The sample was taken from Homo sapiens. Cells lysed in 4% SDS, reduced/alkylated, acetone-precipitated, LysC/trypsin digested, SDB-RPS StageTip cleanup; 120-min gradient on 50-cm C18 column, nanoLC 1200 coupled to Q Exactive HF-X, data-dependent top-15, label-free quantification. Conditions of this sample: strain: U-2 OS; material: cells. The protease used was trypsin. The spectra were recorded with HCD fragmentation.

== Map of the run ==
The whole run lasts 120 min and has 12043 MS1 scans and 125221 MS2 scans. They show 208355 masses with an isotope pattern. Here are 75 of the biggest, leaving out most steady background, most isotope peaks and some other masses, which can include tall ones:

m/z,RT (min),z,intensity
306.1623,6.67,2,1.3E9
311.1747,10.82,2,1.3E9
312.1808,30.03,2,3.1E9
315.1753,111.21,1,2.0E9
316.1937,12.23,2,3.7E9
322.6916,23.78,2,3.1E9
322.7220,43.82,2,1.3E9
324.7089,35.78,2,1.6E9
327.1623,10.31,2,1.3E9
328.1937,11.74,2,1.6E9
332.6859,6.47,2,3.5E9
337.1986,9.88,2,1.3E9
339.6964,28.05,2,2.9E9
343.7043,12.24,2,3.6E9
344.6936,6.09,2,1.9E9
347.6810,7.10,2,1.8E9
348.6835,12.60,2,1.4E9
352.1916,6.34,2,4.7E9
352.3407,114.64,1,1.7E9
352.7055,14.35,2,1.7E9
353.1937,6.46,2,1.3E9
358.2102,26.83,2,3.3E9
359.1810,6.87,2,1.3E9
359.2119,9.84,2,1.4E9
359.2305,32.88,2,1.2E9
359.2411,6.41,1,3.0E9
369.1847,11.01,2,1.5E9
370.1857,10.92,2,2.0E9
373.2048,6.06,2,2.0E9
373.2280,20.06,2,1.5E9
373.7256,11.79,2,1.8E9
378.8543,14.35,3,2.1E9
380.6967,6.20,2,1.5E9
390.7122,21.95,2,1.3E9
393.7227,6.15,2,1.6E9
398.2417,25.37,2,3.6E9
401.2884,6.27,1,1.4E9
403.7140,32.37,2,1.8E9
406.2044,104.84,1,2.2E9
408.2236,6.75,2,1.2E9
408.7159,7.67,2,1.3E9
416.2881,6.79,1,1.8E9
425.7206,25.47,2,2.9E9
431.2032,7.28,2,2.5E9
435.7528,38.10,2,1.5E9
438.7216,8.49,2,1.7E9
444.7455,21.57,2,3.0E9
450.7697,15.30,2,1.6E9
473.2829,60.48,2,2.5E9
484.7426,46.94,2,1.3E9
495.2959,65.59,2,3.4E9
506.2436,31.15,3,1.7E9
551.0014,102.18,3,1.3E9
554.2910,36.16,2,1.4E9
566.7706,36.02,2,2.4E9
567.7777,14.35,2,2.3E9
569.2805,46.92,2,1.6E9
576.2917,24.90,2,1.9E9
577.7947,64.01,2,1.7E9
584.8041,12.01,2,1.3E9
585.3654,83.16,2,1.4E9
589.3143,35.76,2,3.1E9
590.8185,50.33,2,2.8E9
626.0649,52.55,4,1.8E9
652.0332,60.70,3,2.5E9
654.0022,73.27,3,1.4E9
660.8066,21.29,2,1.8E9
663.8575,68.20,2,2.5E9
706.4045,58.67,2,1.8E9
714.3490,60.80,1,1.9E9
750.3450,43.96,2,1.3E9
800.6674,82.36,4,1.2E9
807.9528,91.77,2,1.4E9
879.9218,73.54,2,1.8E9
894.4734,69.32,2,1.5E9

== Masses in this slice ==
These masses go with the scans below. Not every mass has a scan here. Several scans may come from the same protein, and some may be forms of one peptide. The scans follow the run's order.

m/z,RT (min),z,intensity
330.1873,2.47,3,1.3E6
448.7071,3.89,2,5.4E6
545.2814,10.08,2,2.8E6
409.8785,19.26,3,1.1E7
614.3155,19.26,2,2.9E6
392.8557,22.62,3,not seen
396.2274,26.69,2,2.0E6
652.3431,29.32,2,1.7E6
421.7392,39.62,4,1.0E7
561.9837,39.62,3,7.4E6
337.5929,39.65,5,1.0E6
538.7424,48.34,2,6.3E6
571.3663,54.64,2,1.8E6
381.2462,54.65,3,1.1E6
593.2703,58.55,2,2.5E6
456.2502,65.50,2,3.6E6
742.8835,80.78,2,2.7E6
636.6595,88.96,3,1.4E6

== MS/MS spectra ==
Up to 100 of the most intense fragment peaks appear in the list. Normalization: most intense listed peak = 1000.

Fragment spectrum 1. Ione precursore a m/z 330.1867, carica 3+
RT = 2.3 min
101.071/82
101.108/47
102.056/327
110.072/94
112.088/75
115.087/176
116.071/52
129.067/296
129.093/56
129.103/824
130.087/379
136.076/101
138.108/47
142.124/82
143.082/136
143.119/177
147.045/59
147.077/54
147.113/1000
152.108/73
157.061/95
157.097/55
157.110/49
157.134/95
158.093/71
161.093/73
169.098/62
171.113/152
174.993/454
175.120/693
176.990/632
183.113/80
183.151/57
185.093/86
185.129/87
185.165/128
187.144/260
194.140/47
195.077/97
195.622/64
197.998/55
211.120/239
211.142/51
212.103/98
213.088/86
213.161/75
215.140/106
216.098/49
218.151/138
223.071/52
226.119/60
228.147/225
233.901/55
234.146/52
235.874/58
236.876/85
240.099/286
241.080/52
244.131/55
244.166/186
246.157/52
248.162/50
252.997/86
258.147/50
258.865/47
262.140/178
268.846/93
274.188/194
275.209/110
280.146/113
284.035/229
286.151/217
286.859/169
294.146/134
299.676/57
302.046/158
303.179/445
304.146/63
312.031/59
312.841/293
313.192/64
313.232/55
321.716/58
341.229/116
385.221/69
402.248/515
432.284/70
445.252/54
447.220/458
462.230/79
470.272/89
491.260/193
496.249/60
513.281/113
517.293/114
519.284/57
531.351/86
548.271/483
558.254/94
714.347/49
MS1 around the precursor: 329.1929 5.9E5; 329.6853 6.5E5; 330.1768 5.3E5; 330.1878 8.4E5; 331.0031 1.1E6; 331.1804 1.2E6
Best hit: ARIEEDKK
Conf.: 99%
Protein: Histone deacetylase 2 (HDAC2, Q92769)
Fragment matches: 147.11 = y1 +K, 275.21 = y2 +K, 138.11 = y2++, 195.62 = y3++ +D, 519.28 = y4 +E, 228.15 = b2 +AR, 341.23 = b3 +I, 470.27 = b4 +E, 714.35 = b6 +ED, 129.10 = y1-H2O, 130.09 = y1-NH3, 211.12 = b2-NH3, 313.23 = a3, 101.11 = Imm-K, 102.06 = Imm-E, 112.09 = Imm-R-NH3

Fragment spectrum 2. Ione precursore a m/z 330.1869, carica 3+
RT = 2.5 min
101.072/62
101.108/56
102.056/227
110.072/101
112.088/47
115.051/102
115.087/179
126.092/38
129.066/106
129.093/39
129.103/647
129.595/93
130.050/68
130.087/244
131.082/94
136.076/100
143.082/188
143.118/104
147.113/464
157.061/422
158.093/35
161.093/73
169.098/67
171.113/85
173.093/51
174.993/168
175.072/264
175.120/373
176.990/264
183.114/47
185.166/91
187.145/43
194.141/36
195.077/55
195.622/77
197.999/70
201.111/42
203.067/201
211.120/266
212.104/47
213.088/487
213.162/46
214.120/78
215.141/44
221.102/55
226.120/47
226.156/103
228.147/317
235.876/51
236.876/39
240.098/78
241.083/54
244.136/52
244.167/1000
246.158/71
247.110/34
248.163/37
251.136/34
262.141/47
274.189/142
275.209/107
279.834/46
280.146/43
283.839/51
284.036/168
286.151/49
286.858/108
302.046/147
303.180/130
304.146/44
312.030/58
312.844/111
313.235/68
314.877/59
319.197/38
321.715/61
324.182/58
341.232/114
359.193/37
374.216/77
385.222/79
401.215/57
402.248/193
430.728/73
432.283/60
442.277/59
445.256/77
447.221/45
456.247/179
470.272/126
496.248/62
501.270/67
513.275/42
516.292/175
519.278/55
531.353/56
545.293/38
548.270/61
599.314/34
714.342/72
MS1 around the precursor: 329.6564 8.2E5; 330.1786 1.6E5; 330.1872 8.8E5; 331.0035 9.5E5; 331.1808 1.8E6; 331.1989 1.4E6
The same precursor as scan 1 and at about the same time. Recurring here: that scan's b2, b3, b4, b6, y1, y2, y3++ and y4.
Best hit: ARIEEDKK
Conf.: 99%
Protein: Histone deacetylase 2 (HDAC2, Q92769)
Fragment matches: 147.11 = y1 +K, 275.21 = y2 +K, 195.62 = y3++ +D, 519.28 = y4 +E, 228.15 = b2 +AR, 341.23 = b3 +I, 470.27 = b4 +E, 599.31 = b5 +E, 714.34 = b6 +D, 129.10 = y1-H2O, 130.09 = y1-NH3, 129.60 = y2-NH3++, 501.27 = y4-H2O, 251.14 = y4-H2O++, 211.12 = b2-NH3, 313.24 = a3, 442.28 = a4, 324.18 = p-H2O+++, 101.11 = Imm-K, 102.06 = Imm-E, 112.09 = Imm-R-NH3

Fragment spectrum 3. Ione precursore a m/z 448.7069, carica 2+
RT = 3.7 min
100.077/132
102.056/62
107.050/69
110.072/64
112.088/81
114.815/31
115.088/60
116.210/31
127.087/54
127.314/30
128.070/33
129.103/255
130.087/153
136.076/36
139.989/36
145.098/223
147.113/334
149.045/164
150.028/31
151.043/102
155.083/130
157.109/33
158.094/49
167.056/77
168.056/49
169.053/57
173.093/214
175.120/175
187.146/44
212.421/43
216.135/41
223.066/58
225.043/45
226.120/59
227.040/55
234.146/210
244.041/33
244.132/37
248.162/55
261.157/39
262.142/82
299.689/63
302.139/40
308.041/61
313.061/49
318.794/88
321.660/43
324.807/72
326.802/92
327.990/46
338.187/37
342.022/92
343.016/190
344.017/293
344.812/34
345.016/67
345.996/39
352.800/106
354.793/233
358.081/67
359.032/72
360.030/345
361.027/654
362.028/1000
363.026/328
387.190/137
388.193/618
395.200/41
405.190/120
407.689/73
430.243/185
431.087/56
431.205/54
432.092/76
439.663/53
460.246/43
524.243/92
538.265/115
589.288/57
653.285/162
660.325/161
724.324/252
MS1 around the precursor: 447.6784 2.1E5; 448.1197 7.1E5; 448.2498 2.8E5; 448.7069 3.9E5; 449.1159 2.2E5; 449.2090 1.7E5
Best hit: ATAEEM(ox)TK
Conf.: 99%
Protein: Histone deacetylase 2 (HDAC2, Q92769)
Fragment matches: 147.11 = y1 +K, 248.16 = y2 +T, 395.20 = y3 +M(ox), 524.24 = y4 +E, 653.29 = y5 +E, 724.32 = y6 +A, 173.09 = b2 +AT, 244.13 = b3 +A, 129.10 = y1-H2O, 130.09 = y1-NH3, 460.25 = y4-CH4SO, 589.29 = y5-CH4SO, 660.33 = y6-CH4SO, 155.08 = b2-H2O, 226.12 = b3-H2O, 145.10 = a2, 216.14 = a3, 102.06 = Imm-E

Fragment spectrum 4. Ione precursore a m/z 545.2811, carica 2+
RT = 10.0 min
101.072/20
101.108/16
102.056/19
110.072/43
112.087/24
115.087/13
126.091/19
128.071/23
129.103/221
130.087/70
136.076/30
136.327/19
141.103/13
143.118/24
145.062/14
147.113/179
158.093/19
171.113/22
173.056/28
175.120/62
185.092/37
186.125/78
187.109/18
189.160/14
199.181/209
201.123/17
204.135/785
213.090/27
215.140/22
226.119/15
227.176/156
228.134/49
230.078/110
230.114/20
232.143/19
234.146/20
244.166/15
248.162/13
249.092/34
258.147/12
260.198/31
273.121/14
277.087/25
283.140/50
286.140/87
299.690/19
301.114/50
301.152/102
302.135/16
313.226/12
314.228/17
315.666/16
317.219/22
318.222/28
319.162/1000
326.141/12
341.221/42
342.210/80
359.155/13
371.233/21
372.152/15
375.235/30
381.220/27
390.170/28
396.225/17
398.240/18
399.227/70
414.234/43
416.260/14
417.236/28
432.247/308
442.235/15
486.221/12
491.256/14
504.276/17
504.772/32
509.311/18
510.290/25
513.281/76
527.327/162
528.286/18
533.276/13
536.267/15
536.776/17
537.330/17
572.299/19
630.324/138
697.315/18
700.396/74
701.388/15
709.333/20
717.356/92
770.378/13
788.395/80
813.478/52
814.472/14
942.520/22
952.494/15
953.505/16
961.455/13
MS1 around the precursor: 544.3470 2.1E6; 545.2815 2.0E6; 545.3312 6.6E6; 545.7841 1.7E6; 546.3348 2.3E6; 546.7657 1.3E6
Best hit: M(ox)EIYRPHK
Conf.: 90%
Protein: Histone deacetylase 2 (HDAC2, Q92769) (or a close relative)
Fragment matches: 147.11 = y1 +K, 381.22 = y3 +PH, 537.33 = y4 +R, 700.40 = y5 +Y, 813.48 = y6 +I, 942.52 = y7 +E, 277.09 = b2 +M(ox)E, 390.17 = b3 +I, 709.33 = b5 +YR, 129.10 = y1-H2O, 130.09 = y1-NH3, 213.09 = b2-CH4SO, 372.15 = b3-H2O, 249.09 = a2, 513.28 = p-CH4SO++, 536.27 = p-H2O++, 536.78 = p-NH3++, 101.11 = Imm-K, 102.06 = Imm-E, 110.07 = Imm-H, 112.09 = Imm-R-NH3, 136.08 = Imm-Y

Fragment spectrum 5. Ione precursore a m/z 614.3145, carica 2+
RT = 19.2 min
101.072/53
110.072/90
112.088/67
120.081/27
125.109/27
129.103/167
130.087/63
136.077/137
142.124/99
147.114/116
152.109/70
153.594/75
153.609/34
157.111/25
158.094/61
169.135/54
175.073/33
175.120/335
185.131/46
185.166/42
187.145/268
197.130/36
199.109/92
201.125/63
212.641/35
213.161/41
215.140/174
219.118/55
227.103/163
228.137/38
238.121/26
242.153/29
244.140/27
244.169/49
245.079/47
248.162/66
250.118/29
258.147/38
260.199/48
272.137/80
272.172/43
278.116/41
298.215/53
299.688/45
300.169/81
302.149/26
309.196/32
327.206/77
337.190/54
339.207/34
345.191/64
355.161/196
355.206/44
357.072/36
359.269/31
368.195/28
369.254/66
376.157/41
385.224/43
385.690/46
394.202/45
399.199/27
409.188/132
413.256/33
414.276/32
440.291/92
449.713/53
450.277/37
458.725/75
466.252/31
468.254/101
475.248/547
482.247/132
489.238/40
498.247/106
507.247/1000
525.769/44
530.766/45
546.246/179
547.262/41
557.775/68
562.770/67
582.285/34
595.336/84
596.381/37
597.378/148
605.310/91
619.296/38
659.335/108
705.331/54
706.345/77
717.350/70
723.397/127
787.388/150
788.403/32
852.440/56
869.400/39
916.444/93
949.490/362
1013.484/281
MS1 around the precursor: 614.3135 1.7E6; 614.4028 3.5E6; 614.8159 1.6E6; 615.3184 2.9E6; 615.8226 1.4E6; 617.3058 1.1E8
Best hit: LTPEQLHSM(ox)R
Conf.: 99%
Protein: Cytochrome c oxidase assembly factor 3 homolog, mitochondrial (COA3, Q9Y2R0)
Fragment matches: 175.12 = y1 +R, 409.19 = y3 +SM(ox), 546.25 = y4 +H, 659.34 = y5 +L, 787.39 = y6 +Q, 394.20 = y6++, 916.44 = y7 +E, 458.73 = y7++, 1013.48 = y8 +P, 507.25 = y8++, 557.78 = y9++ +T, 215.14 = b2 +LT, 157.11 = y1-H2O, 158.09 = y1-NH3, 345.19 = y3-CH4SO, 482.25 = y4-CH4SO, 595.34 = y5-CH4SO, 723.40 = y6-CH4SO, 385.69 = y6-NH3++, 852.44 = y7-CH4SO, 449.71 = y7-H2O++, 949.49 = y8-CH4SO, 475.25 = y8-CH4SO++, 498.25 = y8-H2O++, 525.77 = y9-CH4SO++, 197.13 = b2-H2O, 187.15 = a2, 605.31 = p-H2O++, 355.16 = internal PEQ, 101.07 = Imm-Q, 110.07 = Imm-H, 112.09 = Imm-R-NH3

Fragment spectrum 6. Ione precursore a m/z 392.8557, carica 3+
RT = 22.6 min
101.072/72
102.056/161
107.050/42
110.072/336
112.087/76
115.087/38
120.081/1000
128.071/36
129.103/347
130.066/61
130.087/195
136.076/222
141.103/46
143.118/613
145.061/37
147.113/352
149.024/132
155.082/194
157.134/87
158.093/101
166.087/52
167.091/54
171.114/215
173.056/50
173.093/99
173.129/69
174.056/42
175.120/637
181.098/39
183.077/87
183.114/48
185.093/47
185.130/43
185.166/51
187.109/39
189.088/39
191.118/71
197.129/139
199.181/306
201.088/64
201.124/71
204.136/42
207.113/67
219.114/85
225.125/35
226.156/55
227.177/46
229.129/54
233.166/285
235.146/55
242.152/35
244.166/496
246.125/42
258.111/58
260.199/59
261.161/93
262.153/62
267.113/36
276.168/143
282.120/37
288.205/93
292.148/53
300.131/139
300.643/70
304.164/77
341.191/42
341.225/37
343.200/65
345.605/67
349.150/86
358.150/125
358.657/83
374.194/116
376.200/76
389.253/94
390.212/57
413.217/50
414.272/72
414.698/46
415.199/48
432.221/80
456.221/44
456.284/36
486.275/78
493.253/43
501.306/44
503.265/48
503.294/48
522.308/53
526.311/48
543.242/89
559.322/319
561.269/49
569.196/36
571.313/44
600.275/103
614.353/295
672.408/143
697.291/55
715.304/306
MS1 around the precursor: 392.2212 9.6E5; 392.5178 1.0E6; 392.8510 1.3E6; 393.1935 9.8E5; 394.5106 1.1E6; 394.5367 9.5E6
Best hit: (ac)-RAADSGSWER
Conf.: 35%
Next best: TANQGNGTGEAR as its M+1 isotope, probability 5%
Another sequence also explains some of the peaks.
Protein: Isoform 3 of Kazrin (KAZN, Q674X7-3), if the peptide is right
Fragment matches for the leading candidate: 175.12 = y1 +R, 304.16 = y2 +E, 341.19 = b3 +(ac)-RAA, 456.22 = b4 +D, 543.24 = b5 +S, 600.28 = b6 +G, 300.64 = b6++, 158.09 = y1-NH3, 102.06 = Imm-E, 112.09 = Imm-R-NH3

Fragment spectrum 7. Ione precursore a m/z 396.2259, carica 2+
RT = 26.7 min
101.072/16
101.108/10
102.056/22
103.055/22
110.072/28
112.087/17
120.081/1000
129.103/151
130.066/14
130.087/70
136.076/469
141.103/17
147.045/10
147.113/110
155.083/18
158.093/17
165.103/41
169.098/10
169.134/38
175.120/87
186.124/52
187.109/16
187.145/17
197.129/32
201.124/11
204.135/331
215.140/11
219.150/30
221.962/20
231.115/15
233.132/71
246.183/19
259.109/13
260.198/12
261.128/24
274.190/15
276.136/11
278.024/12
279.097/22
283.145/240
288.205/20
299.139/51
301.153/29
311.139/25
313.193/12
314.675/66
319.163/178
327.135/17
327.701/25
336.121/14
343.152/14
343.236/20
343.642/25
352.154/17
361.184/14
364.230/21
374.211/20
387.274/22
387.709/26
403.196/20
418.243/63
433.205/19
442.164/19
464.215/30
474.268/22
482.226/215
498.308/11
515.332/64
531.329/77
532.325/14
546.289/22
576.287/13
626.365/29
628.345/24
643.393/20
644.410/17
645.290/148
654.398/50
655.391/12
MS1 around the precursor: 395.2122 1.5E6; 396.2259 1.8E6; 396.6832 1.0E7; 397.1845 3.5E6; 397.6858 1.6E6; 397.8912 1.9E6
Best hit: M(ox)LLVGSR
Conf.: 60%
Next best: FEGAVIR, probability 5%
Another sequence also explains some of the peaks.
Fragment matches for the leading candidate: 175.12 = y1 +R, 418.24 = y4 +VGS, 531.33 = y5 +L, 644.41 = y6 +L, 261.13 = b2 +M(ox)L, 374.21 = b3 +L, 158.09 = y1-NH3, 197.13 = b2-CH4SO, 233.13 = a2, 364.23 = p-CH4SO++, 387.71 = p-NH3++, 112.09 = Imm-R-NH3

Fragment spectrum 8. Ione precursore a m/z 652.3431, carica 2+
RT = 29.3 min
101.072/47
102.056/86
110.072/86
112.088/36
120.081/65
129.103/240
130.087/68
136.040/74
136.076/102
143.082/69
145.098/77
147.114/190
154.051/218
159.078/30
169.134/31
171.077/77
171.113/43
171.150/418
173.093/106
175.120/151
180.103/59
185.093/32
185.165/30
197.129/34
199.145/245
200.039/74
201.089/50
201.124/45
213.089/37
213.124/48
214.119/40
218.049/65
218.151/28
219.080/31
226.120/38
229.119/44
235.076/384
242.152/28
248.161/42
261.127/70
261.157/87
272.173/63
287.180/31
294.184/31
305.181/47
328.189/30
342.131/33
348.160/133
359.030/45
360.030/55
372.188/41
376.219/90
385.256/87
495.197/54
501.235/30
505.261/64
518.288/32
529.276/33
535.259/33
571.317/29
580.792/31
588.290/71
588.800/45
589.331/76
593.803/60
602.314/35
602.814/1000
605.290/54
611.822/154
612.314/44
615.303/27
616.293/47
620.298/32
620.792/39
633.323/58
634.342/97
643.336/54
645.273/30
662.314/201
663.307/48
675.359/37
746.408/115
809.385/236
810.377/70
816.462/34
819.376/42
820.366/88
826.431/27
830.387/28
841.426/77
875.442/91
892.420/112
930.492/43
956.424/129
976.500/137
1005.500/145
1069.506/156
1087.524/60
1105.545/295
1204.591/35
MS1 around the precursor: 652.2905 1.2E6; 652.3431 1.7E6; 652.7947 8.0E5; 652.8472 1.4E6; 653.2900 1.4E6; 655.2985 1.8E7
Best hit: VVETELQEGATK
Conf.: 99%
Protein: Biorientation of chromosomes in cell division protein 1-like 1 (BOD1L1, Q8NFC6)
Fragment matches: 147.11 = y1 +K, 248.16 = y2 +T, 376.22 = y4 +GA, 505.26 = y5 +E, 633.32 = y6 +Q, 746.41 = y7 +L, 875.44 = y8 +E, 976.50 = y9 +T, 1105.55 = y10 +E, 602.81 = y11++ +V, 199.15 = b2 +VV, 328.19 = b3 +E, 129.10 = y1-H2O, 130.09 = y1-NH3, 616.29 = y6-NH3, 1087.52 = y10-H2O, 593.80 = y11-H2O++, 171.15 = a2, 643.34 = p-H2O++, 101.07 = Imm-Q, 102.06 = Imm-E
Likely also present: SM(ox)IM(ox)FGSQENK [z=2] - 235.08 = b2, 261.16 = y2, 348.16 = b3, 495.20 = b4, 605.29 = y5, 662.31 = y6, 809.39 = y7, 956.42 = y8, 1069.51 = y9

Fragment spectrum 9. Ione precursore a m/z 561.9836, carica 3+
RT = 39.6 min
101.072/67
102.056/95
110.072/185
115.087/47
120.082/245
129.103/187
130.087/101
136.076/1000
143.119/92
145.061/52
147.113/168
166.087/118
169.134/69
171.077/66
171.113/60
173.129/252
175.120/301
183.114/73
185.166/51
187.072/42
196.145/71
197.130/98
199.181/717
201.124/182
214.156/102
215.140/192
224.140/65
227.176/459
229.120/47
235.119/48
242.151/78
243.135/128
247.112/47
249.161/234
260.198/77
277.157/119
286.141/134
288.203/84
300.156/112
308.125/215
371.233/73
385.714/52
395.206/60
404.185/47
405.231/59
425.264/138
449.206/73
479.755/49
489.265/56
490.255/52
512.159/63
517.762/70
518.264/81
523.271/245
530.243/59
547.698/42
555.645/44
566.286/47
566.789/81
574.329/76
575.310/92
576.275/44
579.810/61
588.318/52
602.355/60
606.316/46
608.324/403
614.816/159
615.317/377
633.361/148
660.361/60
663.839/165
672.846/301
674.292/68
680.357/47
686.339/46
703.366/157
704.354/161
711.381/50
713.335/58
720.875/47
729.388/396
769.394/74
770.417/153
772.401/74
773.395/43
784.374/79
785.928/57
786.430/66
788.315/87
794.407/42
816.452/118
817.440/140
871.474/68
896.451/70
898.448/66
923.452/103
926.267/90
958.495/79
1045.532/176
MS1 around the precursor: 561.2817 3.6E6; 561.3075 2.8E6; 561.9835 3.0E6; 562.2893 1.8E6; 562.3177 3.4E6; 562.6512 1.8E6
Best hit: LLLEGISSTHAHHLR
Conf.: 99%
Protein: Endophilin-B1 (SH3GLB1, Q9Y371)
Fragment matches: 175.12 = y1 +R, 288.20 = y2 +L, 425.26 = y3 +H, 633.36 = y5 +AH, 770.42 = y6 +H, 385.71 = y6++, 871.47 = y7 +T, 958.50 = y8 +S, 479.76 = y8++, 1045.53 = y9 +S, 523.27 = y9++, 579.81 = y10++ +I, 608.32 = y11++ +G, 672.85 = y12++ +E, 729.39 = y13++ +L, 785.93 = y14++ +L, 227.18 = b2 +LL, 663.84 = y12-H2O++, 720.88 = y13-NH3++, 199.18 = a2, 300.16 = internal LEG, 102.06 = Imm-E, 110.07 = Imm-H, 786.43 = y14++ iso1

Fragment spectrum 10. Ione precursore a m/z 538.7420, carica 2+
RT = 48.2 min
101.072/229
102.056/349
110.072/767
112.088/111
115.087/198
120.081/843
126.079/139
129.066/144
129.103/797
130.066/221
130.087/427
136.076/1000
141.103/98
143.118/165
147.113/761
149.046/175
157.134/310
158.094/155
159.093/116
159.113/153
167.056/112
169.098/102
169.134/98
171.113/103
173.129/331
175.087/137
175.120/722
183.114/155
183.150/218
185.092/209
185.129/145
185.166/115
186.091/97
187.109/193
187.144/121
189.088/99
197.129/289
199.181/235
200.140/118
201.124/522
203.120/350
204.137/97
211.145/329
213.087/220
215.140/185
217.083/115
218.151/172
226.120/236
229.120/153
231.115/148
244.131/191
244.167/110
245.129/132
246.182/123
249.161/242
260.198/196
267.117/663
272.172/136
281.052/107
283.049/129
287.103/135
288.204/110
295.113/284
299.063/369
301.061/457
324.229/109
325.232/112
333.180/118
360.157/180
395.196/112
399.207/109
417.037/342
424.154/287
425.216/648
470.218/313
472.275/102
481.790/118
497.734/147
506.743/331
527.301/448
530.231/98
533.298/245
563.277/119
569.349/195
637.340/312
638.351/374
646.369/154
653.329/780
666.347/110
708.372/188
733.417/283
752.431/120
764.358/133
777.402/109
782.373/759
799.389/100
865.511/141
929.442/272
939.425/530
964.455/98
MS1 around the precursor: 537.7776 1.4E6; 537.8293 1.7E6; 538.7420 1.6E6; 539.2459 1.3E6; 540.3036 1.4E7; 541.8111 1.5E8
Best hit: M(ox)FEIDYSR
Conf.: 99%
Protein: Beta-galactosidase (GLB1, P16278)
Fragment matches: 175.12 = y1 +R, 425.22 = y3 +YS, 653.33 = y5 +ID, 782.37 = y6 +E, 929.44 = y7 +F, 295.11 = b2 +M(ox)F, 424.15 = b3 +E, 158.09 = y1-NH3, 764.36 = y6-H2O, 231.12 = b2-CH4SO, 360.16 = b3-CH4SO, 267.12 = a2, 506.74 = p-CH4SO++, 530.23 = p-NH3++, 102.06 = Imm-E, 112.09 = Imm-R-NH3, 120.08 = Imm-F, 136.08 = Imm-Y

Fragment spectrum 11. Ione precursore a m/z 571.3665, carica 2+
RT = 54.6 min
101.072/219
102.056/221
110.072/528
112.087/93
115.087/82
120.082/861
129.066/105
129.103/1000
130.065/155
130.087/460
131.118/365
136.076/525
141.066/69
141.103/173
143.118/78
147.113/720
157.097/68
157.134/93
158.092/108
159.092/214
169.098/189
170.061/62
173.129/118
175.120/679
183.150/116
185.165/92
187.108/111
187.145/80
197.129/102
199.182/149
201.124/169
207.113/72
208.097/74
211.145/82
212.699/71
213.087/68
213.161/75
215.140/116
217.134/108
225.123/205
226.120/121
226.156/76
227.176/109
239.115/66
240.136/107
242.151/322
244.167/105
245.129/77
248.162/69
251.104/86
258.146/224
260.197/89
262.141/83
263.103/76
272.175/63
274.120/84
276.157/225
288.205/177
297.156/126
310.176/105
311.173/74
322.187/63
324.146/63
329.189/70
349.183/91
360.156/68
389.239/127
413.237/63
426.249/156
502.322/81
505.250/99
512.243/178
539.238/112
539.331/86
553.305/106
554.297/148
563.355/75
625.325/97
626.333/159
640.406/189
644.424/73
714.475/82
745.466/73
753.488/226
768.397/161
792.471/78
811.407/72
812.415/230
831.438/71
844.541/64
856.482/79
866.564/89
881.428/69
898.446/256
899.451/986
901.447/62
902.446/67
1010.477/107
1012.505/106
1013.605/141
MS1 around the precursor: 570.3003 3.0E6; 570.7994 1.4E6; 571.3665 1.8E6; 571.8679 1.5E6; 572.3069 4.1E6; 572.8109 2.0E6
Best hit: KGEILVIIEK
Conf.: 85%
Fragment matches: 147.11 = y1 +K, 276.16 = y2 +E, 389.24 = y3 +I, 502.32 = y4 +I, 714.48 = y6 +LV, 1013.61 = y9 +GEI, 640.41 = b6, 753.49 = b7 +I, 866.56 = b8 +I, 129.10 = y1-H2O, 130.09 = y1-NH3, 258.15 = y2-H2O, 169.10 = b2-NH3, 297.16 = b3-H2O, 102.06 = Imm-E

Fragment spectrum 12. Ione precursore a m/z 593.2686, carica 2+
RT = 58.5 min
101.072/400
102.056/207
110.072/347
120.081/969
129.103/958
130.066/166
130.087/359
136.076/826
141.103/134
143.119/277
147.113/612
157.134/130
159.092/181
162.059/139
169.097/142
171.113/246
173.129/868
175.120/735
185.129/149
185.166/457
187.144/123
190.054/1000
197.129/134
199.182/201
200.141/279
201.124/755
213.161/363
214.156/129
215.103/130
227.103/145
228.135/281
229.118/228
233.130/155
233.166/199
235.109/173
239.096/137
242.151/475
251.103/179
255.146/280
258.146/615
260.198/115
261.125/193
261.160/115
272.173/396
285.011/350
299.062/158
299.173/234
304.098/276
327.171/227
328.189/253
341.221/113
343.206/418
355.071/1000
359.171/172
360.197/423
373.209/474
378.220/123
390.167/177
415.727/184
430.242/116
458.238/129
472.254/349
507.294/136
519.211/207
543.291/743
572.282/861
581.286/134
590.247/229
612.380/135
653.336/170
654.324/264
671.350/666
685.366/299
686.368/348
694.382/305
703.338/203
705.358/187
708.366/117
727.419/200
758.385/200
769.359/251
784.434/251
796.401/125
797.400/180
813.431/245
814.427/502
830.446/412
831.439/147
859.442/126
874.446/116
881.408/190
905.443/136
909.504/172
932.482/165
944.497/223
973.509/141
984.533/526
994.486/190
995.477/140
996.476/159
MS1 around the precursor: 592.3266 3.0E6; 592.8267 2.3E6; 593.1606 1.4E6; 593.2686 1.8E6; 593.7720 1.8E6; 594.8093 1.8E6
Best hit: (ac)-M(ox)NIM(ox)DFNVK
Conf.: 90%
Protein: Endophilin-B1 (SH3GLB1, Q9Y371)
Fragment matches: 147.11 = y1 +K, 507.29 = y4 +FNV, 769.36 = y6 +M(ox)D, 190.05 = b1 +(ac)-M(ox), 304.10 = b2 +N, 129.10 = y1-H2O, 130.09 = y1-NH3, 705.36 = y6-CH4SO, 932.48 = y8-CH4SO, 162.06 = a1, 120.08 = Imm-F
Likely also present: YKPYEEALLQAEAPR [z=3] - 175.12 = y1, 272.17 = y2, 472.25 = y4, 543.29 = y5, 671.35 = y6, 784.43 = y7, 881.41 = b7, 994.49 = b8

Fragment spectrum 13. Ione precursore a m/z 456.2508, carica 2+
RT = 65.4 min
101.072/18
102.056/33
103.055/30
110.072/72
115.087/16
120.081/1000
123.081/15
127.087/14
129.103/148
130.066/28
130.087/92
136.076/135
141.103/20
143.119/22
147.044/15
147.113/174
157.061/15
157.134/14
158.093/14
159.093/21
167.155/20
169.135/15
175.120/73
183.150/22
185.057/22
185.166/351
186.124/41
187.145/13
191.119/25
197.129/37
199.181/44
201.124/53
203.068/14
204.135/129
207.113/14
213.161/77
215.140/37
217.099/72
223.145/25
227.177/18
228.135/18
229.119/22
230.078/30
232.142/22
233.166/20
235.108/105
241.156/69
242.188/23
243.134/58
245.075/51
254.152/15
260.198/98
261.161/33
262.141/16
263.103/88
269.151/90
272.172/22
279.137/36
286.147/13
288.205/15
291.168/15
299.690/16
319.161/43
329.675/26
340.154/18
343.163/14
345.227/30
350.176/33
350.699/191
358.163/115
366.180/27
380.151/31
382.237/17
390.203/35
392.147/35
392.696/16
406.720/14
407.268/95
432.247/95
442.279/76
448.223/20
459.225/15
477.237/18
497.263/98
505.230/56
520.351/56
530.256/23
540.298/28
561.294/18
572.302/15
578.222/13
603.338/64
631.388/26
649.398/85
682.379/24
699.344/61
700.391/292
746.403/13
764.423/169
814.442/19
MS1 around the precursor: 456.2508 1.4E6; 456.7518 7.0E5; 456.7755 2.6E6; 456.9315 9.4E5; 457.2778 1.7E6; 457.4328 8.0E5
Best hit: FDEIFLK
Conf.: 99%
Protein: Epidermal growth factor receptor substrate 15-like 1 (EPS15L1, Q9UBC2)
Fragment matches: 147.11 = y1 +K, 260.20 = y2 +L, 407.27 = y3 +F, 520.35 = y4 +I, 649.40 = y5 +E, 764.42 = y6 +D, 263.10 = b2 +FD, 392.15 = b3 +E, 505.23 = b4 +I, 129.10 = y1-H2O, 130.09 = y1-NH3, 242.19 = y2-H2O, 631.39 = y5-H2O, 235.11 = a2, 477.24 = a4, 340.15 = internal DEI-H2O, 358.16 = internal DEI, 390.20 = internal EIF, 102.06 = Imm-E, 120.08 = Imm-F

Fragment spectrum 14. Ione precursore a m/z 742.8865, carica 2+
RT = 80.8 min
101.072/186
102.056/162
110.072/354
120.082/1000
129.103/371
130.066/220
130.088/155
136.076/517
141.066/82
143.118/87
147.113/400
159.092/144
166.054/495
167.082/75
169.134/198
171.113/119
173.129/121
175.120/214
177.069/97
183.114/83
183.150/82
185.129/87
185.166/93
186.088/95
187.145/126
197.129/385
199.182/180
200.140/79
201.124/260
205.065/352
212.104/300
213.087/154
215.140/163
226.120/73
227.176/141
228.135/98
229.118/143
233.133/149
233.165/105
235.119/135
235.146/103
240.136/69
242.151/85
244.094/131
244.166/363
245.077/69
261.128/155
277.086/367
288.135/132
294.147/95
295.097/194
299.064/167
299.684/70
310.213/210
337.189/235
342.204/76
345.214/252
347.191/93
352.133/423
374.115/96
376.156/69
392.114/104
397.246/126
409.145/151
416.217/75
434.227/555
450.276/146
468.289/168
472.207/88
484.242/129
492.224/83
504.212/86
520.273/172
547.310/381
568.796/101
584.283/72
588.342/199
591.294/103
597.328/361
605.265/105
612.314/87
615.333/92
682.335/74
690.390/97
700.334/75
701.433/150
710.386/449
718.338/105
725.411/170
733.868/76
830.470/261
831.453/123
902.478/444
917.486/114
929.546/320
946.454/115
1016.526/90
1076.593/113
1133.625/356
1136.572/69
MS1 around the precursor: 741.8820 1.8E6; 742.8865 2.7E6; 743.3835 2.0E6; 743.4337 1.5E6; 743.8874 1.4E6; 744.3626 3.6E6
Best hit: M(ox)GFGFVEIGSVTPK
Conf.: 90%
Protein: Dihydroorotate dehydrogenase (quinone), mitochondrial (DHODH, Q02127)
Fragment matches: 147.11 = y1 +K, 244.17 = y2 +P, 345.21 = y3 +T, 588.34 = y6 +GSV, 701.43 = y7 +I, 830.47 = y8 +E, 929.55 = y9 +V, 1076.59 = y10 +F, 1133.63 = y11 +G, 205.07 = b2 +M(ox)G, 352.13 = b3 +F, 129.10 = y1-H2O, 130.09 = y1-NH3, 342.20 = y7-H2O++, 141.07 = b2-CH4SO, 288.14 = b3-CH4SO, 492.22 = b5-CH4SO, 591.29 = b6-CH4SO, 177.07 = a2, 733.87 = p-H2O++, 102.06 = Imm-E, 120.08 = Imm-F

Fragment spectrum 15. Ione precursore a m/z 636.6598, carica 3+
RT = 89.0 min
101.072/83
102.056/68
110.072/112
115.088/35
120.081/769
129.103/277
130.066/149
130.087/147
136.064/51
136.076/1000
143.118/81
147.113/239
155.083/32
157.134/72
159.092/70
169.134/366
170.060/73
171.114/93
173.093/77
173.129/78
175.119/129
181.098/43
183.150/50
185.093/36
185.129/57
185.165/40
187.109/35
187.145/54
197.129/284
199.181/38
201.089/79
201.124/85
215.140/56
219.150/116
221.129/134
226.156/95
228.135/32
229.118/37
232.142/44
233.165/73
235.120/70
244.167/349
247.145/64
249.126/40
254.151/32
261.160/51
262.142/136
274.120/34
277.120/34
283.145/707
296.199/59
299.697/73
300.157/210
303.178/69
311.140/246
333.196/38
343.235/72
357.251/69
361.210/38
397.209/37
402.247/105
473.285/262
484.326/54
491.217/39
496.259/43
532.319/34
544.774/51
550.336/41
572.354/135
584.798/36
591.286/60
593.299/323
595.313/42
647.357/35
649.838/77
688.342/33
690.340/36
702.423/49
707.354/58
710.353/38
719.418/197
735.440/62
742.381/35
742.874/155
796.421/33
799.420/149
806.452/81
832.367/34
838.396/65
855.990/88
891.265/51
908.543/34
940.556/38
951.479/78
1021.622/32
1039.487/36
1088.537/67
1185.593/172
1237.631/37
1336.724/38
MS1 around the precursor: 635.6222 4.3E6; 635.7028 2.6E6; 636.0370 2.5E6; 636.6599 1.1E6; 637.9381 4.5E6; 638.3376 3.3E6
Best hit: YFIADLPHLQDSFVDK
Conf.: 99%
Protein: Integrator complex subunit 4 (INTS4, Q96HW7)
Fragment matches: 147.11 = y1 +K, 262.14 = y2 +D, 361.21 = y3 +V, 595.31 = y5 +SF, 838.40 = y7 +QD, 951.48 = y8 +L, 1088.54 = y9 +H, 544.77 = y9++, 1185.59 = y10 +P, 593.30 = y10++, 649.84 = y11++ +L, 707.35 = y12++ +D, 742.87 = y13++ +A, 799.42 = y14++ +I, 311.14 = b2 +YF, 129.10 = y1-H2O, 130.09 = y1-NH3, 283.15 = a2, 157.13 = internal IA-CO, 185.13 = internal IA, 201.12 = internal DL-CO, 219.15 = internal FV-CO, 229.12 = internal DL, 233.17 = internal FI-CO, 235.12 = internal PH, 247.15 = internal FV, 261.16 = internal FI, 300.16 = internal IAD, 397.21 = internal ADLP, 591.29 = internal PHLQD, 101.07 = Imm-Q, 110.07 = Imm-H, 120.08 = Imm-F, 136.08 = Imm-Y

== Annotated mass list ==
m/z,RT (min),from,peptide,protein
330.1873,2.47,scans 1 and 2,ARIEEDKK,HDAC2
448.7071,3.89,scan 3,ATAEEM(ox)TK,HDAC2
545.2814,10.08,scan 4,M(ox)EIYRPHK,HDAC2 (or a close relative)
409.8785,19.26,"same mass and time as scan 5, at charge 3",LTPEQLHSM(ox)R,COA3
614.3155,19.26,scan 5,LTPEQLHSM(ox)R,COA3
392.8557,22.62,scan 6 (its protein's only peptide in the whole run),(ac)-RAADSGSWER (only a guess),"KAZN, if the peptide is right (rests on one peptide)"
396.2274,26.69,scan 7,M(ox)LLVGSR (uncertain),-
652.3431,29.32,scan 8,VVETELQEGATK,BOD1L1
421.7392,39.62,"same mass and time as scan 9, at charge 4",LLLEGISSTHAHHLR,SH3GLB1
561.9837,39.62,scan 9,LLLEGISSTHAHHLR,SH3GLB1
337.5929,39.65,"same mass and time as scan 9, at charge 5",LLLEGISSTHAHHLR,SH3GLB1
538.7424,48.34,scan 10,M(ox)FEIDYSR,GLB1
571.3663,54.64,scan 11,KGEILVIIEK,-
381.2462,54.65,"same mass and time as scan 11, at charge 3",KGEILVIIEK,-
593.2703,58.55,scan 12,(ac)-M(ox)NIM(ox)DFNVK,SH3GLB1
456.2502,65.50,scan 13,FDEIFLK,EPS15L1
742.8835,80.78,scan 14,M(ox)GFGFVEIGSVTPK,DHODH
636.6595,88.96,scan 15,YFIADLPHLQDSFVDK,INTS4

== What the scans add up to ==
- Scans 1, 2, 3 and 4: 3 peptides of Histone deacetylase 2 (HDAC2, Q92769). These scans cover residues 52-67 and 445-452 of its 488 residues. 1 of the peptides could also come from a close relative.
- Scans 9 and 12: 2 peptides of Endophilin-B1 (SH3GLB1, Q9Y371). These scans cover residues 1-9 and 211-225 of its 365 residues.